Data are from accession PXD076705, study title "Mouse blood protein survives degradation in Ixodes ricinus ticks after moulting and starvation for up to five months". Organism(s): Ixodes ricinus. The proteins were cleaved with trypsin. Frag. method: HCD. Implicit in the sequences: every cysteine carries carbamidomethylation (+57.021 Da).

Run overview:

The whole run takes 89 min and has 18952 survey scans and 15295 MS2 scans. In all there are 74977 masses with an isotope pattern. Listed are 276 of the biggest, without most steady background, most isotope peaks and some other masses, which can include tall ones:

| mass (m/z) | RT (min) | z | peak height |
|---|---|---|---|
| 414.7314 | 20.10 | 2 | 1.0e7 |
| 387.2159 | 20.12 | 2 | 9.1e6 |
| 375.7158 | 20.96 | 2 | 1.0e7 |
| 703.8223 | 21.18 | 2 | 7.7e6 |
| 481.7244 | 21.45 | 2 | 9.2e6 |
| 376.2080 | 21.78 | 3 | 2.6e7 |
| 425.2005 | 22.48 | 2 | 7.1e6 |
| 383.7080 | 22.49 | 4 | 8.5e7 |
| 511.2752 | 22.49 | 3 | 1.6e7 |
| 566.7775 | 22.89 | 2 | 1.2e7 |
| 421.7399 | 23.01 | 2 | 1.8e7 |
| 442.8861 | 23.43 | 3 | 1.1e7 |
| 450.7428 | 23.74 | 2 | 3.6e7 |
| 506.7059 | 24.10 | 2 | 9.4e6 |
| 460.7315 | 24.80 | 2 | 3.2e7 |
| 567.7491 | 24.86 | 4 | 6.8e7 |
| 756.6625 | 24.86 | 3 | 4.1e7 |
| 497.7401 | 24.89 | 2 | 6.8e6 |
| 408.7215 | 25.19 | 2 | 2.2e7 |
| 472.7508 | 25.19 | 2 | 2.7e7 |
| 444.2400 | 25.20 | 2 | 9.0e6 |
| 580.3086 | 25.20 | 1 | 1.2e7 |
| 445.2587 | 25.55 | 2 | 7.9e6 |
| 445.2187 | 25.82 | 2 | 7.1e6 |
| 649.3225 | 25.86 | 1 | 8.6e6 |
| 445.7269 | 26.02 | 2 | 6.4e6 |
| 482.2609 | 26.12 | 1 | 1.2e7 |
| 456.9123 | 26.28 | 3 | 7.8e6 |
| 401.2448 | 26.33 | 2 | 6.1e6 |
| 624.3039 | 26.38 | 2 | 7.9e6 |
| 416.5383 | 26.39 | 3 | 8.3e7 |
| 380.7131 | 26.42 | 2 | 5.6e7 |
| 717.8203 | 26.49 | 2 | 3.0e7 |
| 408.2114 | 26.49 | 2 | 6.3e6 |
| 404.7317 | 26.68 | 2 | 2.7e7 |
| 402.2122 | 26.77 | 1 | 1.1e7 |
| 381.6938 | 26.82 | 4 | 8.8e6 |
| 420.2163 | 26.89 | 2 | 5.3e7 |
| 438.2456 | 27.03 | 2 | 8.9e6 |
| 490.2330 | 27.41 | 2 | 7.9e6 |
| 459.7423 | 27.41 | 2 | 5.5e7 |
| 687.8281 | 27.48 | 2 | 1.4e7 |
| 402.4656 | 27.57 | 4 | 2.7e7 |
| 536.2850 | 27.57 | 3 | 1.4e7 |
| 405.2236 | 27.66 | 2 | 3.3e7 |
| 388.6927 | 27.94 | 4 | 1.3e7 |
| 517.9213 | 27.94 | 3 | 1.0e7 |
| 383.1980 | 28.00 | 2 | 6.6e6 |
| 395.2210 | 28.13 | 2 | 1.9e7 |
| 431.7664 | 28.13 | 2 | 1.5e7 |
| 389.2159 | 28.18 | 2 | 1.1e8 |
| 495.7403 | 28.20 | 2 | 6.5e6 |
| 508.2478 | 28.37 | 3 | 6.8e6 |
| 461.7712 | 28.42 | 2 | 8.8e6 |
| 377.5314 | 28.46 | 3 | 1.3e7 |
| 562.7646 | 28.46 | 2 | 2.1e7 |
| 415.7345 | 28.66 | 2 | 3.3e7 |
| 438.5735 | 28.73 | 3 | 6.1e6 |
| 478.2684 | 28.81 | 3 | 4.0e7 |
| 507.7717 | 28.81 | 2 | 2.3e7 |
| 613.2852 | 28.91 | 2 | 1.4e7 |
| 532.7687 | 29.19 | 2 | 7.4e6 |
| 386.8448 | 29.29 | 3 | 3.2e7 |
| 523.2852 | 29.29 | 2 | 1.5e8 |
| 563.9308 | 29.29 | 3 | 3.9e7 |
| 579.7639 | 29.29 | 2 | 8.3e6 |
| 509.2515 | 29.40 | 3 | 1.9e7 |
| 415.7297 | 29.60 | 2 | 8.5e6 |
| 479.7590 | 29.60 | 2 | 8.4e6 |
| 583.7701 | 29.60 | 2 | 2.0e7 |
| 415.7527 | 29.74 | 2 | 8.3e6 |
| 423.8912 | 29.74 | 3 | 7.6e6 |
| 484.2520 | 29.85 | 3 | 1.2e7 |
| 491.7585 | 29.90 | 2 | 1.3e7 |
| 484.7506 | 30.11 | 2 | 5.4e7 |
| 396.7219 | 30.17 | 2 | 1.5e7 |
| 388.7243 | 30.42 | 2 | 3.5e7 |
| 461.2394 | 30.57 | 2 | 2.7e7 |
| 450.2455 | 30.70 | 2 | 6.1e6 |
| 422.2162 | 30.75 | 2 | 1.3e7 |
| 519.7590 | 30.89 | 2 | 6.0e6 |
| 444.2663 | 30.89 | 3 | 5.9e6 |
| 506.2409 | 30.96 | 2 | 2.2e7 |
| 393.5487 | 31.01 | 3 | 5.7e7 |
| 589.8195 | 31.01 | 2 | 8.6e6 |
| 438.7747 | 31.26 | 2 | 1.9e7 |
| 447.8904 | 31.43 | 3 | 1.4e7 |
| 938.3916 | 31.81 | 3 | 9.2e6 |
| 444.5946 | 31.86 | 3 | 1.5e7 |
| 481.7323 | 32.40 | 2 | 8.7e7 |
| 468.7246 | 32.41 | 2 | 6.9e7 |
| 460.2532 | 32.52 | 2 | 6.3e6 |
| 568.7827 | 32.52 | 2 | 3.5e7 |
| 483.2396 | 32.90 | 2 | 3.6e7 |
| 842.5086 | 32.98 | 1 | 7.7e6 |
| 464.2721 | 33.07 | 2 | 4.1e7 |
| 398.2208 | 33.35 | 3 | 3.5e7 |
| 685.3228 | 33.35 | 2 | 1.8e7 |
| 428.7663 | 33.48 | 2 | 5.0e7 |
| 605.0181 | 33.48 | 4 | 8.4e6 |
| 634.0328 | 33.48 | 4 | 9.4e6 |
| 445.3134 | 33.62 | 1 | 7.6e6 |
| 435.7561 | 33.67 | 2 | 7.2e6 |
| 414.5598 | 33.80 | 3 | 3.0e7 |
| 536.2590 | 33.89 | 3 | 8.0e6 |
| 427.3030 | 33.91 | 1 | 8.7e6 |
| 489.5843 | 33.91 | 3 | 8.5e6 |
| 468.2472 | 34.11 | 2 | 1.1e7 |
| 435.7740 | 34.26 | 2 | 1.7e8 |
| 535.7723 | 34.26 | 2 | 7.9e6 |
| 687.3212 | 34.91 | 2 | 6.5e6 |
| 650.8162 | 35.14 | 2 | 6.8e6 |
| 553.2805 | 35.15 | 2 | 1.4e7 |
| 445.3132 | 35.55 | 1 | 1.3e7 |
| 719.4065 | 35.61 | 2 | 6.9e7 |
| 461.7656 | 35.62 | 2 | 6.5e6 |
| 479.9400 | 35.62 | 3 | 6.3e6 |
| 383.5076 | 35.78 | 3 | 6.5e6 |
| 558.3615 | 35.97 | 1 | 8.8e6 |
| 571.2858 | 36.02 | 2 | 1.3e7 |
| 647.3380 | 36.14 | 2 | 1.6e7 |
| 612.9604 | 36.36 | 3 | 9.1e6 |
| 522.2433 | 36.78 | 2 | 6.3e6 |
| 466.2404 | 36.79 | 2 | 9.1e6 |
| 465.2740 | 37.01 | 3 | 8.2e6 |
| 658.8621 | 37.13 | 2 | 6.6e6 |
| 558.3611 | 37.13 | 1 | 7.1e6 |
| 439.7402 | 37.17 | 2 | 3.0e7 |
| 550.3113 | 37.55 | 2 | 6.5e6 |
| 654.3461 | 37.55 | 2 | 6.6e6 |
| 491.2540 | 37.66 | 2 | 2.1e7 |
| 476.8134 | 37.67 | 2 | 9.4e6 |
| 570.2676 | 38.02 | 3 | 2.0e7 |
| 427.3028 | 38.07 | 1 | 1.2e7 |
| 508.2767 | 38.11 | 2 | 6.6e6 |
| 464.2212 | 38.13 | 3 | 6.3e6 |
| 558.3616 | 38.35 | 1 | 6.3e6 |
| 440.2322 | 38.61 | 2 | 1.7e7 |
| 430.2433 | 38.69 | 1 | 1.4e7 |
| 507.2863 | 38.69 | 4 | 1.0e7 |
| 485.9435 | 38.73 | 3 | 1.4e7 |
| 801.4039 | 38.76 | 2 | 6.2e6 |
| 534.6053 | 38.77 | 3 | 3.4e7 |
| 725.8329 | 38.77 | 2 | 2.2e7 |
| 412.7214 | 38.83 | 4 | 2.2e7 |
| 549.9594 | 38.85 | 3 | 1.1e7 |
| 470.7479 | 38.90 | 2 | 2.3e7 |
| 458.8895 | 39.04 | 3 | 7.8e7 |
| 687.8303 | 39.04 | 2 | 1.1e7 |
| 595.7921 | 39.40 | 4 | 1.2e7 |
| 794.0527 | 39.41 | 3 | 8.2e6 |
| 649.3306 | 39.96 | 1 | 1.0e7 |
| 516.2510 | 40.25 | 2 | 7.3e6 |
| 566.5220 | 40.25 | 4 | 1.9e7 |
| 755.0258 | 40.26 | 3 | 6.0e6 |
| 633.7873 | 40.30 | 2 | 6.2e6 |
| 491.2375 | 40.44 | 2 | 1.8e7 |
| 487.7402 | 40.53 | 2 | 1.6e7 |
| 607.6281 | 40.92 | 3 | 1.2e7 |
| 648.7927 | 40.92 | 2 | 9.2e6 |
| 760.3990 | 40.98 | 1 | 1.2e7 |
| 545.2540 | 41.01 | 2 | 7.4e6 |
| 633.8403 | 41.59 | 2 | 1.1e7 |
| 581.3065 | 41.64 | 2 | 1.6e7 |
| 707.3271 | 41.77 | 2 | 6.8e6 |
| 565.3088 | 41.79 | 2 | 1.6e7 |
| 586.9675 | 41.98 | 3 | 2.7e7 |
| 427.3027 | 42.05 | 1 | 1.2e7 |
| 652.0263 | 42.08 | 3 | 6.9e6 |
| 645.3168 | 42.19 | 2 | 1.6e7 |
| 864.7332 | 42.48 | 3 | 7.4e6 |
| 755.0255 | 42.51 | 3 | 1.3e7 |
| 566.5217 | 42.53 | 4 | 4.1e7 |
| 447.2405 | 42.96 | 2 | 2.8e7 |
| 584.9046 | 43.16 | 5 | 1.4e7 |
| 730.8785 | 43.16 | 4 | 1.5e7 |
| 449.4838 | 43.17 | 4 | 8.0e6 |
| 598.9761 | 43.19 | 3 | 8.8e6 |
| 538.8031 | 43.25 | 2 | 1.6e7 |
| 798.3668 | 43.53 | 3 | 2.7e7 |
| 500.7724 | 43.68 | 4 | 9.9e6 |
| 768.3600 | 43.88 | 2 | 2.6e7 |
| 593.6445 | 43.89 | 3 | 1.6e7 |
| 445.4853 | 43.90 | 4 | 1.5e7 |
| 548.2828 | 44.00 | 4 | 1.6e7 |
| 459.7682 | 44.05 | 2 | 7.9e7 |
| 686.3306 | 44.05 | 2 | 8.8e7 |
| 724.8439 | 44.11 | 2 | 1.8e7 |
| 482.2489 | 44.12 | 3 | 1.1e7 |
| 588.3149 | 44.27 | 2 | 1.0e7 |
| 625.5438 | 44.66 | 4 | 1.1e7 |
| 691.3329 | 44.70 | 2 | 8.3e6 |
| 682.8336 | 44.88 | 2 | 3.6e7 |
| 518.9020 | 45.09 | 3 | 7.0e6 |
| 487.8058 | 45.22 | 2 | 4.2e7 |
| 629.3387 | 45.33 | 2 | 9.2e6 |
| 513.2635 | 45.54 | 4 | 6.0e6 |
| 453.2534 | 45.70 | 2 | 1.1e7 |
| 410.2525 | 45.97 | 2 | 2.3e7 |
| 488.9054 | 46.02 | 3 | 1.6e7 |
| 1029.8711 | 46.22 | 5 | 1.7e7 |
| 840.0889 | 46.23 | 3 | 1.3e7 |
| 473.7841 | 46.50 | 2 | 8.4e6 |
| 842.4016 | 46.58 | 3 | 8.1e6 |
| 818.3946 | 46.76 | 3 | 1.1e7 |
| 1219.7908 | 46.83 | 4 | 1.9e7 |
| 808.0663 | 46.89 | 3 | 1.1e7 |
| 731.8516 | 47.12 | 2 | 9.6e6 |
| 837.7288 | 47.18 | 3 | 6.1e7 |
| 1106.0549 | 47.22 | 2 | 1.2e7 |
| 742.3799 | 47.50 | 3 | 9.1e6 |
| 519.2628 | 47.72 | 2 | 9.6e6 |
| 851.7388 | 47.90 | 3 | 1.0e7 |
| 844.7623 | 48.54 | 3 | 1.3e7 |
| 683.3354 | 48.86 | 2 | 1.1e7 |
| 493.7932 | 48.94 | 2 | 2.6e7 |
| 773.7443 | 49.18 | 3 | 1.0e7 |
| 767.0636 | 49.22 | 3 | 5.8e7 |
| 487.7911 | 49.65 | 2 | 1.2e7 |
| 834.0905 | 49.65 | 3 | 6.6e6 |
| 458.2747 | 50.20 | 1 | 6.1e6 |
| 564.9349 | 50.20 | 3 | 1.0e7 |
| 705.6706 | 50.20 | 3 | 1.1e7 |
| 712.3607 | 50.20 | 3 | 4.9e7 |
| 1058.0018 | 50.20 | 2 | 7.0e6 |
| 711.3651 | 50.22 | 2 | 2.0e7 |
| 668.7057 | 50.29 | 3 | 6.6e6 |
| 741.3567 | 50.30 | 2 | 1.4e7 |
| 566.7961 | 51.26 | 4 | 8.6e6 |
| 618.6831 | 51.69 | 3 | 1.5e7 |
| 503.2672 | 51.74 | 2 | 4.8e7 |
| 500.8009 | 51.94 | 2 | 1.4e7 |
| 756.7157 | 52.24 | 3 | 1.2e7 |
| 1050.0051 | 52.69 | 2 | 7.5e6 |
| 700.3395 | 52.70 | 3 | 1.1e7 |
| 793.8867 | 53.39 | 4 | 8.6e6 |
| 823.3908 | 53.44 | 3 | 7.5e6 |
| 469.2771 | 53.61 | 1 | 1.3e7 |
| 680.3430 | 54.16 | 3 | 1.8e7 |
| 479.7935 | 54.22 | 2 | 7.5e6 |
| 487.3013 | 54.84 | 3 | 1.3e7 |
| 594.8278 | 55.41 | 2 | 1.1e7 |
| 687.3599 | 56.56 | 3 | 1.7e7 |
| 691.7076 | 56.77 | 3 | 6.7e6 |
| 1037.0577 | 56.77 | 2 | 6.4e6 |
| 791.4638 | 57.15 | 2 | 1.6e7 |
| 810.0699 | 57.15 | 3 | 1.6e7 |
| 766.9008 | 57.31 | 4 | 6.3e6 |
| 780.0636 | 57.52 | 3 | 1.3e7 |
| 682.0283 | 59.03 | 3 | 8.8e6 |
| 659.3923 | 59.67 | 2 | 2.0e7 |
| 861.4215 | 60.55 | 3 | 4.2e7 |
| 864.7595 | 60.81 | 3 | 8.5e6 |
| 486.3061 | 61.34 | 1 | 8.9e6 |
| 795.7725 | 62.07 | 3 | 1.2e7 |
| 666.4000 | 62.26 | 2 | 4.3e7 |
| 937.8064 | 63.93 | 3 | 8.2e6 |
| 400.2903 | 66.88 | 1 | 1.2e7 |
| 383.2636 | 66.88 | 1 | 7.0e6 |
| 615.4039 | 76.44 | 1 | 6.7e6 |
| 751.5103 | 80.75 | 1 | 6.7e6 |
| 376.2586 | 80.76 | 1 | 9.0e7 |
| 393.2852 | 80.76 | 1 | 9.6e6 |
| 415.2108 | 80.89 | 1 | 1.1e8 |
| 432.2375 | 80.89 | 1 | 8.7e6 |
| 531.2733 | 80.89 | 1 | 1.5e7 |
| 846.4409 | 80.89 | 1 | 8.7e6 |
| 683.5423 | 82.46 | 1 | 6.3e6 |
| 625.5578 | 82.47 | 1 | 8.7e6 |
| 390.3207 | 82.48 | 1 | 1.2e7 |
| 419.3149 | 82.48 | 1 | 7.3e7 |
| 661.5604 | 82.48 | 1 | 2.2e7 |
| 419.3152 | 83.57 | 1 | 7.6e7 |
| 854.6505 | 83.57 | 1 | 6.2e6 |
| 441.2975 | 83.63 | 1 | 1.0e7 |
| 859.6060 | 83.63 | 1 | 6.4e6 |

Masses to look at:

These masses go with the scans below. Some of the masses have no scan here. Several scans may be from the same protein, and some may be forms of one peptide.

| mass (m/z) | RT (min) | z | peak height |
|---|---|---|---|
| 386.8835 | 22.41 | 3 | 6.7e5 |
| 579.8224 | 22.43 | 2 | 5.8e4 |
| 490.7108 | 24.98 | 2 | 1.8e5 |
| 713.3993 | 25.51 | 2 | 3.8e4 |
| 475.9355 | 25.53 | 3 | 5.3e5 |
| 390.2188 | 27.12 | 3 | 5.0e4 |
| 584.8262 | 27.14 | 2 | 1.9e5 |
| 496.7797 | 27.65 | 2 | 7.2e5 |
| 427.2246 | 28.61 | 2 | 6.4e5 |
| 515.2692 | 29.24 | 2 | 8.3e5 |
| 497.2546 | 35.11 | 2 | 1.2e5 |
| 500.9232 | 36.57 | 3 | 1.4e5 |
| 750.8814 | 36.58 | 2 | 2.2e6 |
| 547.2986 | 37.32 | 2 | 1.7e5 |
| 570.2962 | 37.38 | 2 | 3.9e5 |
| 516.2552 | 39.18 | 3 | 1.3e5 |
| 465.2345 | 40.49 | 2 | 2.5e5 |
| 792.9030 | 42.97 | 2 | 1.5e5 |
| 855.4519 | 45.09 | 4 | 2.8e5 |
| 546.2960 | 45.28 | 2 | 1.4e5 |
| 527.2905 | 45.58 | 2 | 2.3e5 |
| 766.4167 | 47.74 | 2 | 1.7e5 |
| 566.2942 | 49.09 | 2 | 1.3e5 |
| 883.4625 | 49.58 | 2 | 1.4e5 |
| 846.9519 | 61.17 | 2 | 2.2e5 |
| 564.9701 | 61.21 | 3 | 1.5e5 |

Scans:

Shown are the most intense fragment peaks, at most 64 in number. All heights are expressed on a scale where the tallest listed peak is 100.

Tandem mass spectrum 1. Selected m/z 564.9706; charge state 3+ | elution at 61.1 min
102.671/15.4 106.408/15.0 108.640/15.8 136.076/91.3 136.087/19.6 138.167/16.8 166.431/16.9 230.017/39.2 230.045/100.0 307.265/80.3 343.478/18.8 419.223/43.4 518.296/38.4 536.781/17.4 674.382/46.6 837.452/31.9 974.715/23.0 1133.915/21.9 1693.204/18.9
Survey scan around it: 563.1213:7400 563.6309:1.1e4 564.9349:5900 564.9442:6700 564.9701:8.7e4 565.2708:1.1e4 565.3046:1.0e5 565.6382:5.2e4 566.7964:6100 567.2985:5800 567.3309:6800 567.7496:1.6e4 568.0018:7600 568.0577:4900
Putative peptide: LNDLWTLYGVVSGGAK
Est. probability: 90%
From: Putative serine protease-like protein (V5IJE5)
Ions assigned: y5+ (419.223) | y6+ (518.296) | y8+ (674.382) | y9+ (837.452) | immonium Y (136.076)

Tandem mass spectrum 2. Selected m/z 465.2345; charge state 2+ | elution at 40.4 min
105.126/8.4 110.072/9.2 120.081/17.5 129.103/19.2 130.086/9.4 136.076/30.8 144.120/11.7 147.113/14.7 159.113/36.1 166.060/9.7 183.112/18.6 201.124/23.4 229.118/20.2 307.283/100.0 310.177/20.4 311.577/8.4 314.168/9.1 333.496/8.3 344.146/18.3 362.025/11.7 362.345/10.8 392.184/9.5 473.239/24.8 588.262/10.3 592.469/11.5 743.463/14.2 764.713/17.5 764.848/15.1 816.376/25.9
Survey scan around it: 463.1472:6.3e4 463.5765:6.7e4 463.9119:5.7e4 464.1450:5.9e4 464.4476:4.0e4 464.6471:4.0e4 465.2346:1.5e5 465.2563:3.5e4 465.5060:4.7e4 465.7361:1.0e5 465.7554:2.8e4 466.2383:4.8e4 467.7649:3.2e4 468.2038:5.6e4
Putative peptide: LDLDYYK
Est. probability: 95%
From: Homogentisate 1,2-dioxygenase (A0A131Y425)
Ions assigned: y1+ (147.113) | y2+ (310.177) | y3+ (473.239) | y4+ (588.262) | y6+ (816.376) | b2+ (229.118) | y1-H2O+ (129.103) | y1-NH3+ (130.086) | a2+ (201.124) | internal-DLD (344.146) | internal-LDY (392.184) | immonium Y (136.076)

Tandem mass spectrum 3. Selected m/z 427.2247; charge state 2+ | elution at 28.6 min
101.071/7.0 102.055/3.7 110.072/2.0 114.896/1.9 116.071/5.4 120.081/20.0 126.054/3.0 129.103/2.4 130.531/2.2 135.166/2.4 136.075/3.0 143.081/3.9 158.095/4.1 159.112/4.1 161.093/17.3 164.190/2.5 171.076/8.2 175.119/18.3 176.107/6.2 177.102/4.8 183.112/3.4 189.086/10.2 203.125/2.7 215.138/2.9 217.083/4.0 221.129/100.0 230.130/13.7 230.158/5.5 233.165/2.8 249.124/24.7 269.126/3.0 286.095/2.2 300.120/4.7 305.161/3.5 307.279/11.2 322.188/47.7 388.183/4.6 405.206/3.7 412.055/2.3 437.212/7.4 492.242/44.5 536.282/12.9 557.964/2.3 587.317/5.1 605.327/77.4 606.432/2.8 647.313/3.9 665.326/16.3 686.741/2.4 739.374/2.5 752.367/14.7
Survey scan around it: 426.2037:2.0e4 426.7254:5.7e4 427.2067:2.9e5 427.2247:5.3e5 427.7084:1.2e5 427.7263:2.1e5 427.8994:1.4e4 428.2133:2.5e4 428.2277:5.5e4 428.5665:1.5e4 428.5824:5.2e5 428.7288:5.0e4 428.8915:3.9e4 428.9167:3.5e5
Putative peptide: TFISTER
Est. probability: 90%
From: Phosphoenolpyruvate carboxykinase [GTP] (A0A0K8R3P5)
Ions assigned: y1+ (175.119) | y3+ (405.206) | y4+ (492.242) | y5+ (605.327) | b2+ (249.124) | y1-NH3+ (158.095) | y3-NH3+ (388.183) | y5-H2O+ (587.317) | a2+ (221.129) | internal-ST-CO (161.093) | internal-ST-H2O (171.076) | internal-ST (189.086) | immonium E (102.055) | immonium F (120.081)

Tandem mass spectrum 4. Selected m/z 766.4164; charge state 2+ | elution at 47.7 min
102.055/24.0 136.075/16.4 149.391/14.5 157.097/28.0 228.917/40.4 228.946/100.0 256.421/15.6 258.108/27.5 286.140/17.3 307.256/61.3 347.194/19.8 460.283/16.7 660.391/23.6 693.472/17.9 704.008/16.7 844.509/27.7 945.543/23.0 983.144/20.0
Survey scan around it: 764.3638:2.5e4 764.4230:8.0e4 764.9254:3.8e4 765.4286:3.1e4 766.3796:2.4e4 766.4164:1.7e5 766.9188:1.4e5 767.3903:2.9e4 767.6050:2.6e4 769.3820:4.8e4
Putative peptide: VGEATETALTVLAEK
Est. probability: 99%
From: Calcium-transporting ATPase sarcoplasmic/endoplasmic reticulum type (V5HDP0)
Ions assigned: y3+ (347.194) | y4+ (460.283) | y6+ (660.391) | y8+ (844.509) | y9+ (945.543) | b2+ (157.097) | b3+ (286.140) | internal-GEA (258.108) | immonium E (102.055)

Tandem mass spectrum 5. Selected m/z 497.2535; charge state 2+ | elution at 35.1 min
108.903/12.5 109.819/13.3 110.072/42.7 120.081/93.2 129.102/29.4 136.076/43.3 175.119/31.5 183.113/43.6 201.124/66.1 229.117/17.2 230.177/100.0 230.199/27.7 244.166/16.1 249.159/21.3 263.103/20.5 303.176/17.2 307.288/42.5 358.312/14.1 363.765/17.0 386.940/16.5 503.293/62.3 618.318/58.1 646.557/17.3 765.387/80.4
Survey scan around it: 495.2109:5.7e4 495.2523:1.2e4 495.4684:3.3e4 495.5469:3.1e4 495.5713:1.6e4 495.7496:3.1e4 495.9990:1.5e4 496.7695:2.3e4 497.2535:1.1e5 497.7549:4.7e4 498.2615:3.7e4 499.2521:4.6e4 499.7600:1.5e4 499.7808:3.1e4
Putative peptide: EVFDSIQR
Est. probability: 99%
From: Calcium-transporting ATPase sarcoplasmic/endoplasmic reticulum type (V5HDP0)
Ions assigned: y1+ (175.119) | y2+ (303.176) | y4+ (503.293) | y5+ (618.318) | y6+ (765.387) | b2+ (229.117) | a2+ (201.124) | internal-FD (263.103) | immonium F (120.081)

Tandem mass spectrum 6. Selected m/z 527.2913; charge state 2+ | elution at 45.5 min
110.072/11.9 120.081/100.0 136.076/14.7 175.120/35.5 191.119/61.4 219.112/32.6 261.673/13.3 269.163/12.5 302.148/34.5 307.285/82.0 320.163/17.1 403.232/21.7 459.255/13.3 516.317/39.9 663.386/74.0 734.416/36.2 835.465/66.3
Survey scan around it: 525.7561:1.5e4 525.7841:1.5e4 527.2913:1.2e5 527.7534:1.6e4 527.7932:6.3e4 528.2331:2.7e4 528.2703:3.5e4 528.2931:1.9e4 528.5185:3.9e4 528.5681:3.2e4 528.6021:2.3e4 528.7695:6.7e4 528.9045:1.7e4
Putative peptide: AFTAFIVER
Est. probability: 99%
From: medium-chain acyl-CoA dehydrogenase (A0A0K8RJ68)
Ions assigned: y1+ (175.120) | y3+ (403.232) | y4+ (516.317) | y5+ (663.386) | y6+ (734.416) | y7+ (835.465) | b2+ (219.112) | b3+ (320.163) | b3-H2O+ (302.148) | a2+ (191.119) | immonium F (120.081)

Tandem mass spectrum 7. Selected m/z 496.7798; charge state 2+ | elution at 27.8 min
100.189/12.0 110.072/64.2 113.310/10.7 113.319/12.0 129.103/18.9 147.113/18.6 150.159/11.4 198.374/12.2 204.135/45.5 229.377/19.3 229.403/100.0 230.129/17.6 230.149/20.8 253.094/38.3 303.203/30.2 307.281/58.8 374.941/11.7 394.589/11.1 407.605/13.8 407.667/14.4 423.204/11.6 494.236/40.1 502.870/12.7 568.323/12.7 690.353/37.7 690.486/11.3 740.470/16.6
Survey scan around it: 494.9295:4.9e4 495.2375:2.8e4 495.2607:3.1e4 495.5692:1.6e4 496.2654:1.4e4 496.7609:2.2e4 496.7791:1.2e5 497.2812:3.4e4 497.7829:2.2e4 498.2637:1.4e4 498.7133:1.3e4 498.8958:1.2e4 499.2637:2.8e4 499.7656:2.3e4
Putative peptide: HDLGAPVVGK
Est. probability: 99%
From: Putative serine protease-like protein (V5IJE5)
Ions assigned: y1+ (147.113) | y2+ (204.135) | y3+ (303.203) | y8+ (740.470) | b2+ (253.094) | b4+ (423.204) | b5+ (494.236) | b7+ (690.353) | y1-H2O+ (129.103) | immonium H (110.072)

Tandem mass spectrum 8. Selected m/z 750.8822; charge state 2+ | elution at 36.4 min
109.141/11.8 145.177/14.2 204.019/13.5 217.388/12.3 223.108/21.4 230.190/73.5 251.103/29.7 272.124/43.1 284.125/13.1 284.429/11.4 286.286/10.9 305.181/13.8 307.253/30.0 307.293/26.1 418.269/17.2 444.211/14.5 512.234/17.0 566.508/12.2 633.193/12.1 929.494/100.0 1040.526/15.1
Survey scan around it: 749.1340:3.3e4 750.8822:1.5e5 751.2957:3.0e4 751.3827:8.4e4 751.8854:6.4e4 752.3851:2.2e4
Putative peptide: GDVATQPADEVISAK
Est. probability: 90%
From: Putative regulatory subunit of protein phosphatase 1 ppz1p and subunit of ppcdc (A0A131Y8Y3)
Ions assigned: y3+ (305.181) | y4+ (418.269) | y9+ (929.494) | b3+ (272.124) | b5+ (444.211) | y10-NH3+ (1040.526) | internal-PAD (284.125) | internal-PADEV (512.234)

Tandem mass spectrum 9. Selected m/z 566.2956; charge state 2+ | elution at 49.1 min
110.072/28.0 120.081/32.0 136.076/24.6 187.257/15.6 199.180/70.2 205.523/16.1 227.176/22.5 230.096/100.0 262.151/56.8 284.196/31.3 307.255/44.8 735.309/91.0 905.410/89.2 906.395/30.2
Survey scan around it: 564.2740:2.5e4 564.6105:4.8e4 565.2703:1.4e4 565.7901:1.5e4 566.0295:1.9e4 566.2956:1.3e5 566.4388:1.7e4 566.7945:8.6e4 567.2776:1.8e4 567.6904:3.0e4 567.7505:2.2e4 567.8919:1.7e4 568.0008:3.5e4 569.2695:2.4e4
Putative peptide: LLGIGWDDSR
Est. probability: 90%
From: Putative secreted metalloprotease (A0A147BGR7)
Ions assigned: y2+ (262.151) | y6+ (735.309) | y8+ (905.410) | b2+ (227.176) | b3+ (284.196) | a2+ (199.180)

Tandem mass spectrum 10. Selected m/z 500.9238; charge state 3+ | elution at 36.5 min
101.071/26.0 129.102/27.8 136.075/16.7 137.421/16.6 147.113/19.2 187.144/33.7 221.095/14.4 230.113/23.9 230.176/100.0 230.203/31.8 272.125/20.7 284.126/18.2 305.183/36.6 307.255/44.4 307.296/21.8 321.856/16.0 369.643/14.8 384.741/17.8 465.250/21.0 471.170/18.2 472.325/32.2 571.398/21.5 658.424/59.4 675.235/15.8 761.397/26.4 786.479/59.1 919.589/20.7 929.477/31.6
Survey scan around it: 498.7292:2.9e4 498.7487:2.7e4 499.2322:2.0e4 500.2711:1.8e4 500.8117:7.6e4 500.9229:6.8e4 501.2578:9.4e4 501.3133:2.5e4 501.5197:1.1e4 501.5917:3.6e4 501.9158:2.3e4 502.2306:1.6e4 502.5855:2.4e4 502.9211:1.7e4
Same neutral mass as scan 8, in a different charge state and at about the same time. The peaks in common include that scan's b3+, y3+ and y9+.
Putative peptide: GDVATQPADEVISAK
Est. probability: 90%
From: Putative regulatory subunit of protein phosphatase 1 ppz1p and subunit of ppcdc (A0A131Y8Y3)
Ions assigned: y1+ (147.113) | y3+ (305.183) | y7+ (761.397) | y9+ (929.477) | y9++ (465.250) | b3+ (272.125) | y1-H2O+ (129.102) | immonium Q (101.071)

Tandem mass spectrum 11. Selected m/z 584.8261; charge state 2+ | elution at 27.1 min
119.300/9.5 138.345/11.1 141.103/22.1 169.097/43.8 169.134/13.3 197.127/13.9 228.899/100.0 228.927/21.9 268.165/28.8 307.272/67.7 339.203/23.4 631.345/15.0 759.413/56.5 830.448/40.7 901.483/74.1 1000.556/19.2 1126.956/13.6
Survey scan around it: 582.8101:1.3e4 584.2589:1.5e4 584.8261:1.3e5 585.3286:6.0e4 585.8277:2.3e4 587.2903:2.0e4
Putative peptide: APVAAGATGVAQR
Est. probability: 90%
From: medium-chain acyl-CoA dehydrogenase (A0A0K8RJ68)
Ions assigned: y6+ (631.345) | y8+ (759.413) | y9+ (830.448) | y10+ (901.483) | y11+ (1000.556) | b2+ (169.097) | b3+ (268.165) | b4+ (339.203) | a2+ (141.103) | internal-PV-CO (169.134) | internal-PV (197.127)

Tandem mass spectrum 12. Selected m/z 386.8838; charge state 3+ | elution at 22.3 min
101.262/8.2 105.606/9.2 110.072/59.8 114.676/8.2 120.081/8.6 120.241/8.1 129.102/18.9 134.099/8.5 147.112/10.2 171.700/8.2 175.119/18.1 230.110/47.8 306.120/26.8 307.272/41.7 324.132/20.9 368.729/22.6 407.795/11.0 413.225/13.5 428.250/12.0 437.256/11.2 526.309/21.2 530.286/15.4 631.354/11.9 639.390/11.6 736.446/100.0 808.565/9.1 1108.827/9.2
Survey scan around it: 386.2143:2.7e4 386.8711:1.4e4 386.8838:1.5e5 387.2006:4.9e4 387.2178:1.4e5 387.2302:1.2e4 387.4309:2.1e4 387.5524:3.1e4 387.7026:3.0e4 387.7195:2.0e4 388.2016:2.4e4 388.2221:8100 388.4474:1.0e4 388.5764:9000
Putative peptide: VGEHPILHTR
Est. probability: 99%
From: Putative serine protease-like protein (V5IJE5)
Ions assigned: y1+ (175.119) | y3+ (413.225) | y4+ (526.309) | y5+ (639.390) | y6+ (736.446) | y6++ (368.729) | y7++ (437.256) | y9++ (530.286) | y7-H2O++ (428.250) | a2+ (129.102) | internal-GEH-H2O (306.120) | internal-GEH (324.132) | immonium H (110.072)

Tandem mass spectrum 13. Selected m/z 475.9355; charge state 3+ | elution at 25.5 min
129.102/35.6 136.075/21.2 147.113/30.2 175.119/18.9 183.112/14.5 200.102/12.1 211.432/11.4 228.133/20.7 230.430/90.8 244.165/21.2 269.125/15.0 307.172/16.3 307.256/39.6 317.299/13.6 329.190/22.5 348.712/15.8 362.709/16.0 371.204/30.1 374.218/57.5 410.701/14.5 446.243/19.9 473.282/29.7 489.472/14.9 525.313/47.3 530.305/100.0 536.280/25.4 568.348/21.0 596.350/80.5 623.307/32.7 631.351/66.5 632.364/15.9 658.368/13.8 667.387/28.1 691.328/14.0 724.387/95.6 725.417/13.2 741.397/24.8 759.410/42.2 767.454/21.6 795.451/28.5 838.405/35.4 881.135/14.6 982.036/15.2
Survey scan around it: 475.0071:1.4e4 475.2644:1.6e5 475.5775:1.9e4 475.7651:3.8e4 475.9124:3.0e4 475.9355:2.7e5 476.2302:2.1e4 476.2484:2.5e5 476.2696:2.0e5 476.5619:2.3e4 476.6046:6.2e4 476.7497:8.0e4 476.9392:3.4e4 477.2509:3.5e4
Against scan 11, this peptide measures about 257.15 Da heavier. Recurring here: scan 11's y6+ and y8+. Shifted by that mass: that scan's b3+ to 525.313 (b5+ here), b4+ to 596.350 (b6+ here).
Putative peptide: TRAPVAAGATGVAQR
Est. probability: 99%
From: medium-chain acyl-CoA dehydrogenase (A0A0K8RJ68)
Ions assigned: y1+ (175.119) | y3+ (374.218) | y4+ (473.282) | y5+ (530.305) | y6+ (631.351) | y8+ (759.410) | b3+ (329.190) | b5+ (525.313) | b6+ (596.350) | b7+ (667.387) | b8++ (362.709) | b9+ (795.451) | y6-H2O++ (307.172) | y8-H2O+ (741.397) | y8-H2O++ (371.204) | a9+ (767.454) | internal-AQ (200.102) | internal-GVA (228.133)

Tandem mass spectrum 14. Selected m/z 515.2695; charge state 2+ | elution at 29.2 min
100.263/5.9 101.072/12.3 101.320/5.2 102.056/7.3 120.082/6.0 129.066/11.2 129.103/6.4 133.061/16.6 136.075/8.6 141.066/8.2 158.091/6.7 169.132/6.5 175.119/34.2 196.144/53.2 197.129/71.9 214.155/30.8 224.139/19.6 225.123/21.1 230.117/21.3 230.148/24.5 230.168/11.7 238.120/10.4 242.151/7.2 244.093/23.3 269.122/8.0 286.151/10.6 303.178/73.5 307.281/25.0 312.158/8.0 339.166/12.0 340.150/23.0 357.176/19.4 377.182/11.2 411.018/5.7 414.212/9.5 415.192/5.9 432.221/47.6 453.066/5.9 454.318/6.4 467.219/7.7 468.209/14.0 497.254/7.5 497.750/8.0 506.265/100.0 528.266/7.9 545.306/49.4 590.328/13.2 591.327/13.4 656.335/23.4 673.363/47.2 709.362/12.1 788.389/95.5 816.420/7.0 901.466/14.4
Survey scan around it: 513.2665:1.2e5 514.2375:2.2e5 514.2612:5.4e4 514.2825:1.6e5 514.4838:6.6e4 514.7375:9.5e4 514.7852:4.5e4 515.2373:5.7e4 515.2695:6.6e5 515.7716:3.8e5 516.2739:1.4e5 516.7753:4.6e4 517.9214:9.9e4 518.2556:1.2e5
Putative peptide: QLDQLEQR
Est. probability: 99%
From: Phosphoenolpyruvate carboxykinase [GTP] (A0A0K8R3P5)
Ions assigned: y1+ (175.119) | y2+ (303.178) | y3+ (432.221) | y4+ (545.306) | y5+ (673.363) | y6+ (788.389) | y7+ (901.466) | b2+ (242.151) | b3+ (357.176) | y1-NH3+ (158.091) | y2-NH3+ (286.151) | y3-H2O+ (414.212) | y3-NH3+ (415.192) | y5-NH3+ (656.335) | b2-H2O+ (224.139) | b2-NH3+ (225.123) | b3-H2O+ (339.166) | b3-NH3+ (340.150) | b4-H2O+ (467.219) | b4-NH3+ (468.209) | b6-H2O+ (709.362) | a1+ (101.072) | a2+ (214.155) | precursor-H2O++ (506.265) | internal-DQ (244.093) | immonium E (102.056)

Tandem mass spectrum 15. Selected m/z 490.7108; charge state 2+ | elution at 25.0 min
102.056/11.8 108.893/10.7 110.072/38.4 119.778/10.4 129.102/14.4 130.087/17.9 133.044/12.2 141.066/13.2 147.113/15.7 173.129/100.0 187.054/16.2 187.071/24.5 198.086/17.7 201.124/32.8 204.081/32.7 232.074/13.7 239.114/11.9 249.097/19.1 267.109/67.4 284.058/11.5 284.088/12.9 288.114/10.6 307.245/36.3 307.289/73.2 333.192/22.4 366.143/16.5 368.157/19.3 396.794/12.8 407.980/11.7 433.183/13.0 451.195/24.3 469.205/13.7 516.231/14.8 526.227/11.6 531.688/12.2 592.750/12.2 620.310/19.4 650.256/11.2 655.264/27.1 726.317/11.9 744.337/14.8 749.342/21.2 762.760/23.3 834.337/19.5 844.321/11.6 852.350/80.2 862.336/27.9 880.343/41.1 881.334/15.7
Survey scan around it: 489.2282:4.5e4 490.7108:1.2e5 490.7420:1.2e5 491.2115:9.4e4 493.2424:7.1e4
Putative peptide: CAEGETWK
Est. probability: 60%
From: Putative trypsin inhibitor like cysteine rich domain protein (A0A147BXC3), if the peptide is right
Ions assigned: y1+ (147.113) | y2+ (333.192) | y5+ (620.310) | y6+ (749.342) | b2+ (232.074) | y1-H2O+ (129.102) | y1-NH3+ (130.087) | a1+ (133.044) | a2+ (204.081) | immonium E (102.056)

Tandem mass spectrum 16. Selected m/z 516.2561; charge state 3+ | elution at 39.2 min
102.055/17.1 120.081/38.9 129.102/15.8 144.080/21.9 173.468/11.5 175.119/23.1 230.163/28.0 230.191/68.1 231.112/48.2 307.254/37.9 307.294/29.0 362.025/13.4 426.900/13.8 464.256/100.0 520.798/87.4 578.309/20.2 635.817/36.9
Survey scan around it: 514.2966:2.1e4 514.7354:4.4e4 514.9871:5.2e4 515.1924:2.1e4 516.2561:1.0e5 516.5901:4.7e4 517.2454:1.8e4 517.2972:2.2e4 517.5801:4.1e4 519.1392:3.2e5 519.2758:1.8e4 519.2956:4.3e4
Putative peptide: EFDDLPIEEQRR
Est. probability: 90%
From: Calcium-transporting ATPase sarcoplasmic/endoplasmic reticulum type (V5HDP0)
Ions assigned: y1+ (175.119) | y7++ (464.256) | y8++ (520.798) | y9++ (578.309) | y10++ (635.817) | a1+ (102.055) | immonium F (120.081)

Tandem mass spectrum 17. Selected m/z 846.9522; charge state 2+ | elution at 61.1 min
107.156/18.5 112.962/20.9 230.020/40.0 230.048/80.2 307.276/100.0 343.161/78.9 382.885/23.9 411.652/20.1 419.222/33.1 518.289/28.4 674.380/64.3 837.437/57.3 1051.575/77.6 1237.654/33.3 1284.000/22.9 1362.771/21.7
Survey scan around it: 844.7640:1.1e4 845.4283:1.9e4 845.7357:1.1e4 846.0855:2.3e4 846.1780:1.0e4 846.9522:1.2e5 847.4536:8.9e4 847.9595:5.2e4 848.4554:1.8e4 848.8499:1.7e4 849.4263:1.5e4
Same neutral mass as scan 1, in a different charge state and at about the same time. Shared peaks include that scan's y5+, y6+, y8+ and y9+.
Putative peptide: LNDLWTLYGVVSGGAK
Est. probability: 90%
From: Putative serine protease-like protein (V5IJE5)
Ions assigned: y5+ (419.222) | y6+ (518.289) | y8+ (674.380) | y9+ (837.437) | y11+ (1051.575) | y12+ (1237.654) | b3+ (343.161)

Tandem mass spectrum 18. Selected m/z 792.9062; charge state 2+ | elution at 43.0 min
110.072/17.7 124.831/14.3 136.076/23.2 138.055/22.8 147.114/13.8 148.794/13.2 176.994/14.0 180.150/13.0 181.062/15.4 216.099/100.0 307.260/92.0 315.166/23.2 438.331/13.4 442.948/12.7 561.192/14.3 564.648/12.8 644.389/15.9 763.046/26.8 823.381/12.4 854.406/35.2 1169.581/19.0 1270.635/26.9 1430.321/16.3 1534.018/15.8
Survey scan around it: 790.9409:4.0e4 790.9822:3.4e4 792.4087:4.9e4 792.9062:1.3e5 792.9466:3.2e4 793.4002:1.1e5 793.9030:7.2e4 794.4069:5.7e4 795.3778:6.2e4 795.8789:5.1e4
Putative peptide: SQVTTTIAEACLYK
Est. probability: 75%
From: Putative serine protease-like protein (V5IJE5), if the peptide is right
Ions assigned: y1+ (147.114) | y7+ (854.406) | y10+ (1169.581) | y11+ (1270.635) | b2+ (216.099) | b3+ (315.166) | immonium Y (136.076)

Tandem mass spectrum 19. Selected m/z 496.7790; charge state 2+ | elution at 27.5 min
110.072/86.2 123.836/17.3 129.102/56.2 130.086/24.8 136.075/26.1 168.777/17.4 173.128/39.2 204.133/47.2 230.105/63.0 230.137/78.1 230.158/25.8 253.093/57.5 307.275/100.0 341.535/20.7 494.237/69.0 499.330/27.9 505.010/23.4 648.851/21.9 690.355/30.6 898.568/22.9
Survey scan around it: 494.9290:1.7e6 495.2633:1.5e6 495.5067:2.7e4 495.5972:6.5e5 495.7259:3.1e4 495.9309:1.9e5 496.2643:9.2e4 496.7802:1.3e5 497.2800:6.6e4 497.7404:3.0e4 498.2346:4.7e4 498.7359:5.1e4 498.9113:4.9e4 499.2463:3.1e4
Same precursor as scan 7 and at about the same time. Recurring here: that scan's b2+, b5+, b7+ and y2+.
Putative peptide: HDLGAPVVGK
Est. probability: 90%
From: Putative serine protease-like protein (V5IJE5)
Ions assigned: y2+ (204.133) | y5+ (499.330) | b2+ (253.093) | b5+ (494.237) | b7+ (690.355) | y1-H2O+ (129.102) | y1-NH3+ (130.086) | immonium H (110.072)

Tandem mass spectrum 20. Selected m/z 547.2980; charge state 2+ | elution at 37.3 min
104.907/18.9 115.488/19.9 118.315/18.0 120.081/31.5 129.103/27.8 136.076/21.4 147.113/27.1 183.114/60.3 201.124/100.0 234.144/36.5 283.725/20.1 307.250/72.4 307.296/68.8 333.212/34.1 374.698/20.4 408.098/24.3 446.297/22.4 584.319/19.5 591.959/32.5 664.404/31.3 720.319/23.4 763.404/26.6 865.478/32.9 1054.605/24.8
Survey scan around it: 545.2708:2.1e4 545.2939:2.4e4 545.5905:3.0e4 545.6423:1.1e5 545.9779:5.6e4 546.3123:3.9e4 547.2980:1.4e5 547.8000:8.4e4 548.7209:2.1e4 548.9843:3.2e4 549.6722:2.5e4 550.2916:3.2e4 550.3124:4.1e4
Putative peptide: EVSNFAIVSK
Est. probability: 98%
From: Homogentisate 1,2-dioxygenase (A0A131Y425)
Ions assigned: y1+ (147.113) | y2+ (234.144) | y3+ (333.212) | y4+ (446.297) | y6+ (664.404) | y8+ (865.478) | y1-H2O+ (129.103) | a2+ (201.124) | immonium F (120.081)

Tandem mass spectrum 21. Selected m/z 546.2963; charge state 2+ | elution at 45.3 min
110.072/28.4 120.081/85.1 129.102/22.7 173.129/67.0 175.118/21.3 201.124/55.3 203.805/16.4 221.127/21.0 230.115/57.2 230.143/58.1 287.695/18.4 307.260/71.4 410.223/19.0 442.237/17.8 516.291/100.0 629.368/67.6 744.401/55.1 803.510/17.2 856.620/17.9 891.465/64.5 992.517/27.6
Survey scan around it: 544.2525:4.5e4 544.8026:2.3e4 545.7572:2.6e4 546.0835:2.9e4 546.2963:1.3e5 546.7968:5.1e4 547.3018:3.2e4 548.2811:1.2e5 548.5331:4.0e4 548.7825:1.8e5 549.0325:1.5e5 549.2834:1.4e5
Putative peptide: VTFDIGIGNR
Est. probability: 99%
From: Peptidyl-prolyl cis-trans isomerase (A0A0K8RA36)
Ions assigned: y1+ (175.118) | y5+ (516.291) | y6+ (629.368) | y7+ (744.401) | y8+ (891.465) | y9+ (992.517) | b2+ (201.124) | y4-NH3+ (442.237) | a2+ (173.129) | immonium F (120.081)

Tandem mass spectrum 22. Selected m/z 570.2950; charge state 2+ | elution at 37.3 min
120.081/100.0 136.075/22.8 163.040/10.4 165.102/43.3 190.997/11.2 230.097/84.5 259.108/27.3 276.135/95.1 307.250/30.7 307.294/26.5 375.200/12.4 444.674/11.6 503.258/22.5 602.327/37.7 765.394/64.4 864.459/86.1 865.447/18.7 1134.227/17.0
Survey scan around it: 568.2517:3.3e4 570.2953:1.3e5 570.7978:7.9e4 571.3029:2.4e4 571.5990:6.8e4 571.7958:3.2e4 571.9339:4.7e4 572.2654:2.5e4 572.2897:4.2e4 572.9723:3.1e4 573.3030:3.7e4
Putative peptide: FQVYVSGPSR
Est. probability: 90%
From: Homogentisate 1,2-dioxygenase (A0A131Y425)
Ions assigned: y5+ (503.258) | y6+ (602.327) | y7+ (765.394) | y8+ (864.459) | b2+ (276.135) | b3+ (375.200) | b2-NH3+ (259.108) | immonium F (120.081) | immonium Y (136.075)

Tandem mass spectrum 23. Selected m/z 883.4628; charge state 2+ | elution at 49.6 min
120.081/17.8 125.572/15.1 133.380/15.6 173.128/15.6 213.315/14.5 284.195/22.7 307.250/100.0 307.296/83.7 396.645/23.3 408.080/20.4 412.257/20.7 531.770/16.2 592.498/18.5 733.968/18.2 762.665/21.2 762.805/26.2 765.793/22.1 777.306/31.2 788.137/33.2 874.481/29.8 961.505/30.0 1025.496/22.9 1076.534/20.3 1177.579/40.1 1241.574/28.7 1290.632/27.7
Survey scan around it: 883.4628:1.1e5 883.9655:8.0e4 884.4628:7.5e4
Putative peptide: IGIQLTDSPYVVASM[Oxidation]R
Est. probability: 70%
From: Phosphoenolpyruvate carboxykinase [GTP] (A0A0K8R3P5), if the peptide is right
Ions assigned: y9+ (1025.496) | y11+ (1241.574) | b3+ (284.195) | b4+ (412.257) | y8-CH4SO+ (874.481) | y9-CH4SO+ (961.505) | y10-CH4SO+ (1076.534) | y11-CH4SO+ (1177.579)

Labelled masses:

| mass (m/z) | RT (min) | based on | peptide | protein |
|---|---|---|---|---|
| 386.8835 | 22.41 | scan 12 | VGEHPILHTR | Putative serine protease-like protein (V5IJE5) |
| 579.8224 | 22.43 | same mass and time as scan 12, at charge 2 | VGEHPILHTR | Putative serine protease-like protein (V5IJE5) |
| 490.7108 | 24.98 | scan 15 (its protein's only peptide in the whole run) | CAEGETWK (uncertain) | Putative trypsin inhibitor like cysteine rich domain protein (A0A147BXC3), if the peptide is right (rests on one peptide) |
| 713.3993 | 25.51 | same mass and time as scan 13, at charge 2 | TRAPVAAGATGVAQR | medium-chain acyl-CoA dehydrogenase (A0A0K8RJ68) |
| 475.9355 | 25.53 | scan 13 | TRAPVAAGATGVAQR | medium-chain acyl-CoA dehydrogenase (A0A0K8RJ68) |
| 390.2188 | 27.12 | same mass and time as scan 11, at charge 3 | APVAAGATGVAQR | medium-chain acyl-CoA dehydrogenase (A0A0K8RJ68) |
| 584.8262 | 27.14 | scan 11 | APVAAGATGVAQR | medium-chain acyl-CoA dehydrogenase (A0A0K8RJ68) |
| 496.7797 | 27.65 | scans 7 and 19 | HDLGAPVVGK | Putative serine protease-like protein (V5IJE5) |
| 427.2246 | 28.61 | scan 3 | TFISTER | Phosphoenolpyruvate carboxykinase [GTP] (A0A0K8R3P5) |
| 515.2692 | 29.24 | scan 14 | QLDQLEQR | Phosphoenolpyruvate carboxykinase [GTP] (A0A0K8R3P5) |
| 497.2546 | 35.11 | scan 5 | EVFDSIQR | Calcium-transporting ATPase sarcoplasmic/endoplasmic reticulum type (V5HDP0) |
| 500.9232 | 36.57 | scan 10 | GDVATQPADEVISAK | Putative regulatory subunit of protein phosphatase 1 ppz1p and subunit of ppcdc (A0A131Y8Y3) |
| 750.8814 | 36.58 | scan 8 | GDVATQPADEVISAK | Putative regulatory subunit of protein phosphatase 1 ppz1p and subunit of ppcdc (A0A131Y8Y3) |
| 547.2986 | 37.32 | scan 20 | EVSNFAIVSK | Homogentisate 1,2-dioxygenase (A0A131Y425) |
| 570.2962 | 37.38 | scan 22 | FQVYVSGPSR | Homogentisate 1,2-dioxygenase (A0A131Y425) |
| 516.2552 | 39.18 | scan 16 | EFDDLPIEEQRR | Calcium-transporting ATPase sarcoplasmic/endoplasmic reticulum type (V5HDP0) |
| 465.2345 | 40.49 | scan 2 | LDLDYYK | Homogentisate 1,2-dioxygenase (A0A131Y425) |
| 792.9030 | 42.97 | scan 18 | SQVTTTIAEACLYK (uncertain) | Putative serine protease-like protein (V5IJE5), if the peptide is right |
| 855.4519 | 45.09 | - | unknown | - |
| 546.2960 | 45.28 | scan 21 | VTFDIGIGNR | Peptidyl-prolyl cis-trans isomerase (A0A0K8RA36) |
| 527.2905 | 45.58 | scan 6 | AFTAFIVER | medium-chain acyl-CoA dehydrogenase (A0A0K8RJ68) |
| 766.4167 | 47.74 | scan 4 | VGEATETALTVLAEK | Calcium-transporting ATPase sarcoplasmic/endoplasmic reticulum type (V5HDP0) |
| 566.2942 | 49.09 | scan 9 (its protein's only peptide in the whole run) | LLGIGWDDSR | Putative secreted metalloprotease (A0A147BGR7) (rests on one peptide) |
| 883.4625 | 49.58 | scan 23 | IGIQLTDSPYVVASM[Oxidation]R (uncertain) | Phosphoenolpyruvate carboxykinase [GTP] (A0A0K8R3P5), if the peptide is right |
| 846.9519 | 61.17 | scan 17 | LNDLWTLYGVVSGGAK | Putative serine protease-like protein (V5IJE5) |
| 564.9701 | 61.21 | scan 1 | LNDLWTLYGVVSGGAK | Putative serine protease-like protein (V5IJE5) |

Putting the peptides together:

- Scans 1, 7, 12, 17 and 19: 3 peptides of Putative serine protease-like protein (V5IJE5). These scans cover residues 239-264 and 268-277 of its 300 residues. Scan 18 may belong here too.
- Scans 2, 20 and 22: 3 peptides of Homogentisate 1,2-dioxygenase (A0A131Y425). These scans cover residues 190-199, 240-249 and 420-426 of its 445 residues.
- Scans 3 and 14: 2 peptides of Phosphoenolpyruvate carboxykinase [GTP] (A0A0K8R3P5). These scans cover residues 137-143 and 659-666 of its 670 residues. Scan 23 may belong here too.
- Scans 4, 5 and 16: 3 peptides of Calcium-transporting ATPase sarcoplasmic/endoplasmic reticulum type (V5HDP0). These scans cover residues 391-405, 563-570 and 614-625 of its 983 residues.
- Scans 6, 11 and 13: 3 peptides of medium-chain acyl-CoA dehydrogenase (A0A0K8RJ68). These scans cover residues 219-227 and 281-295 of its 421 residues.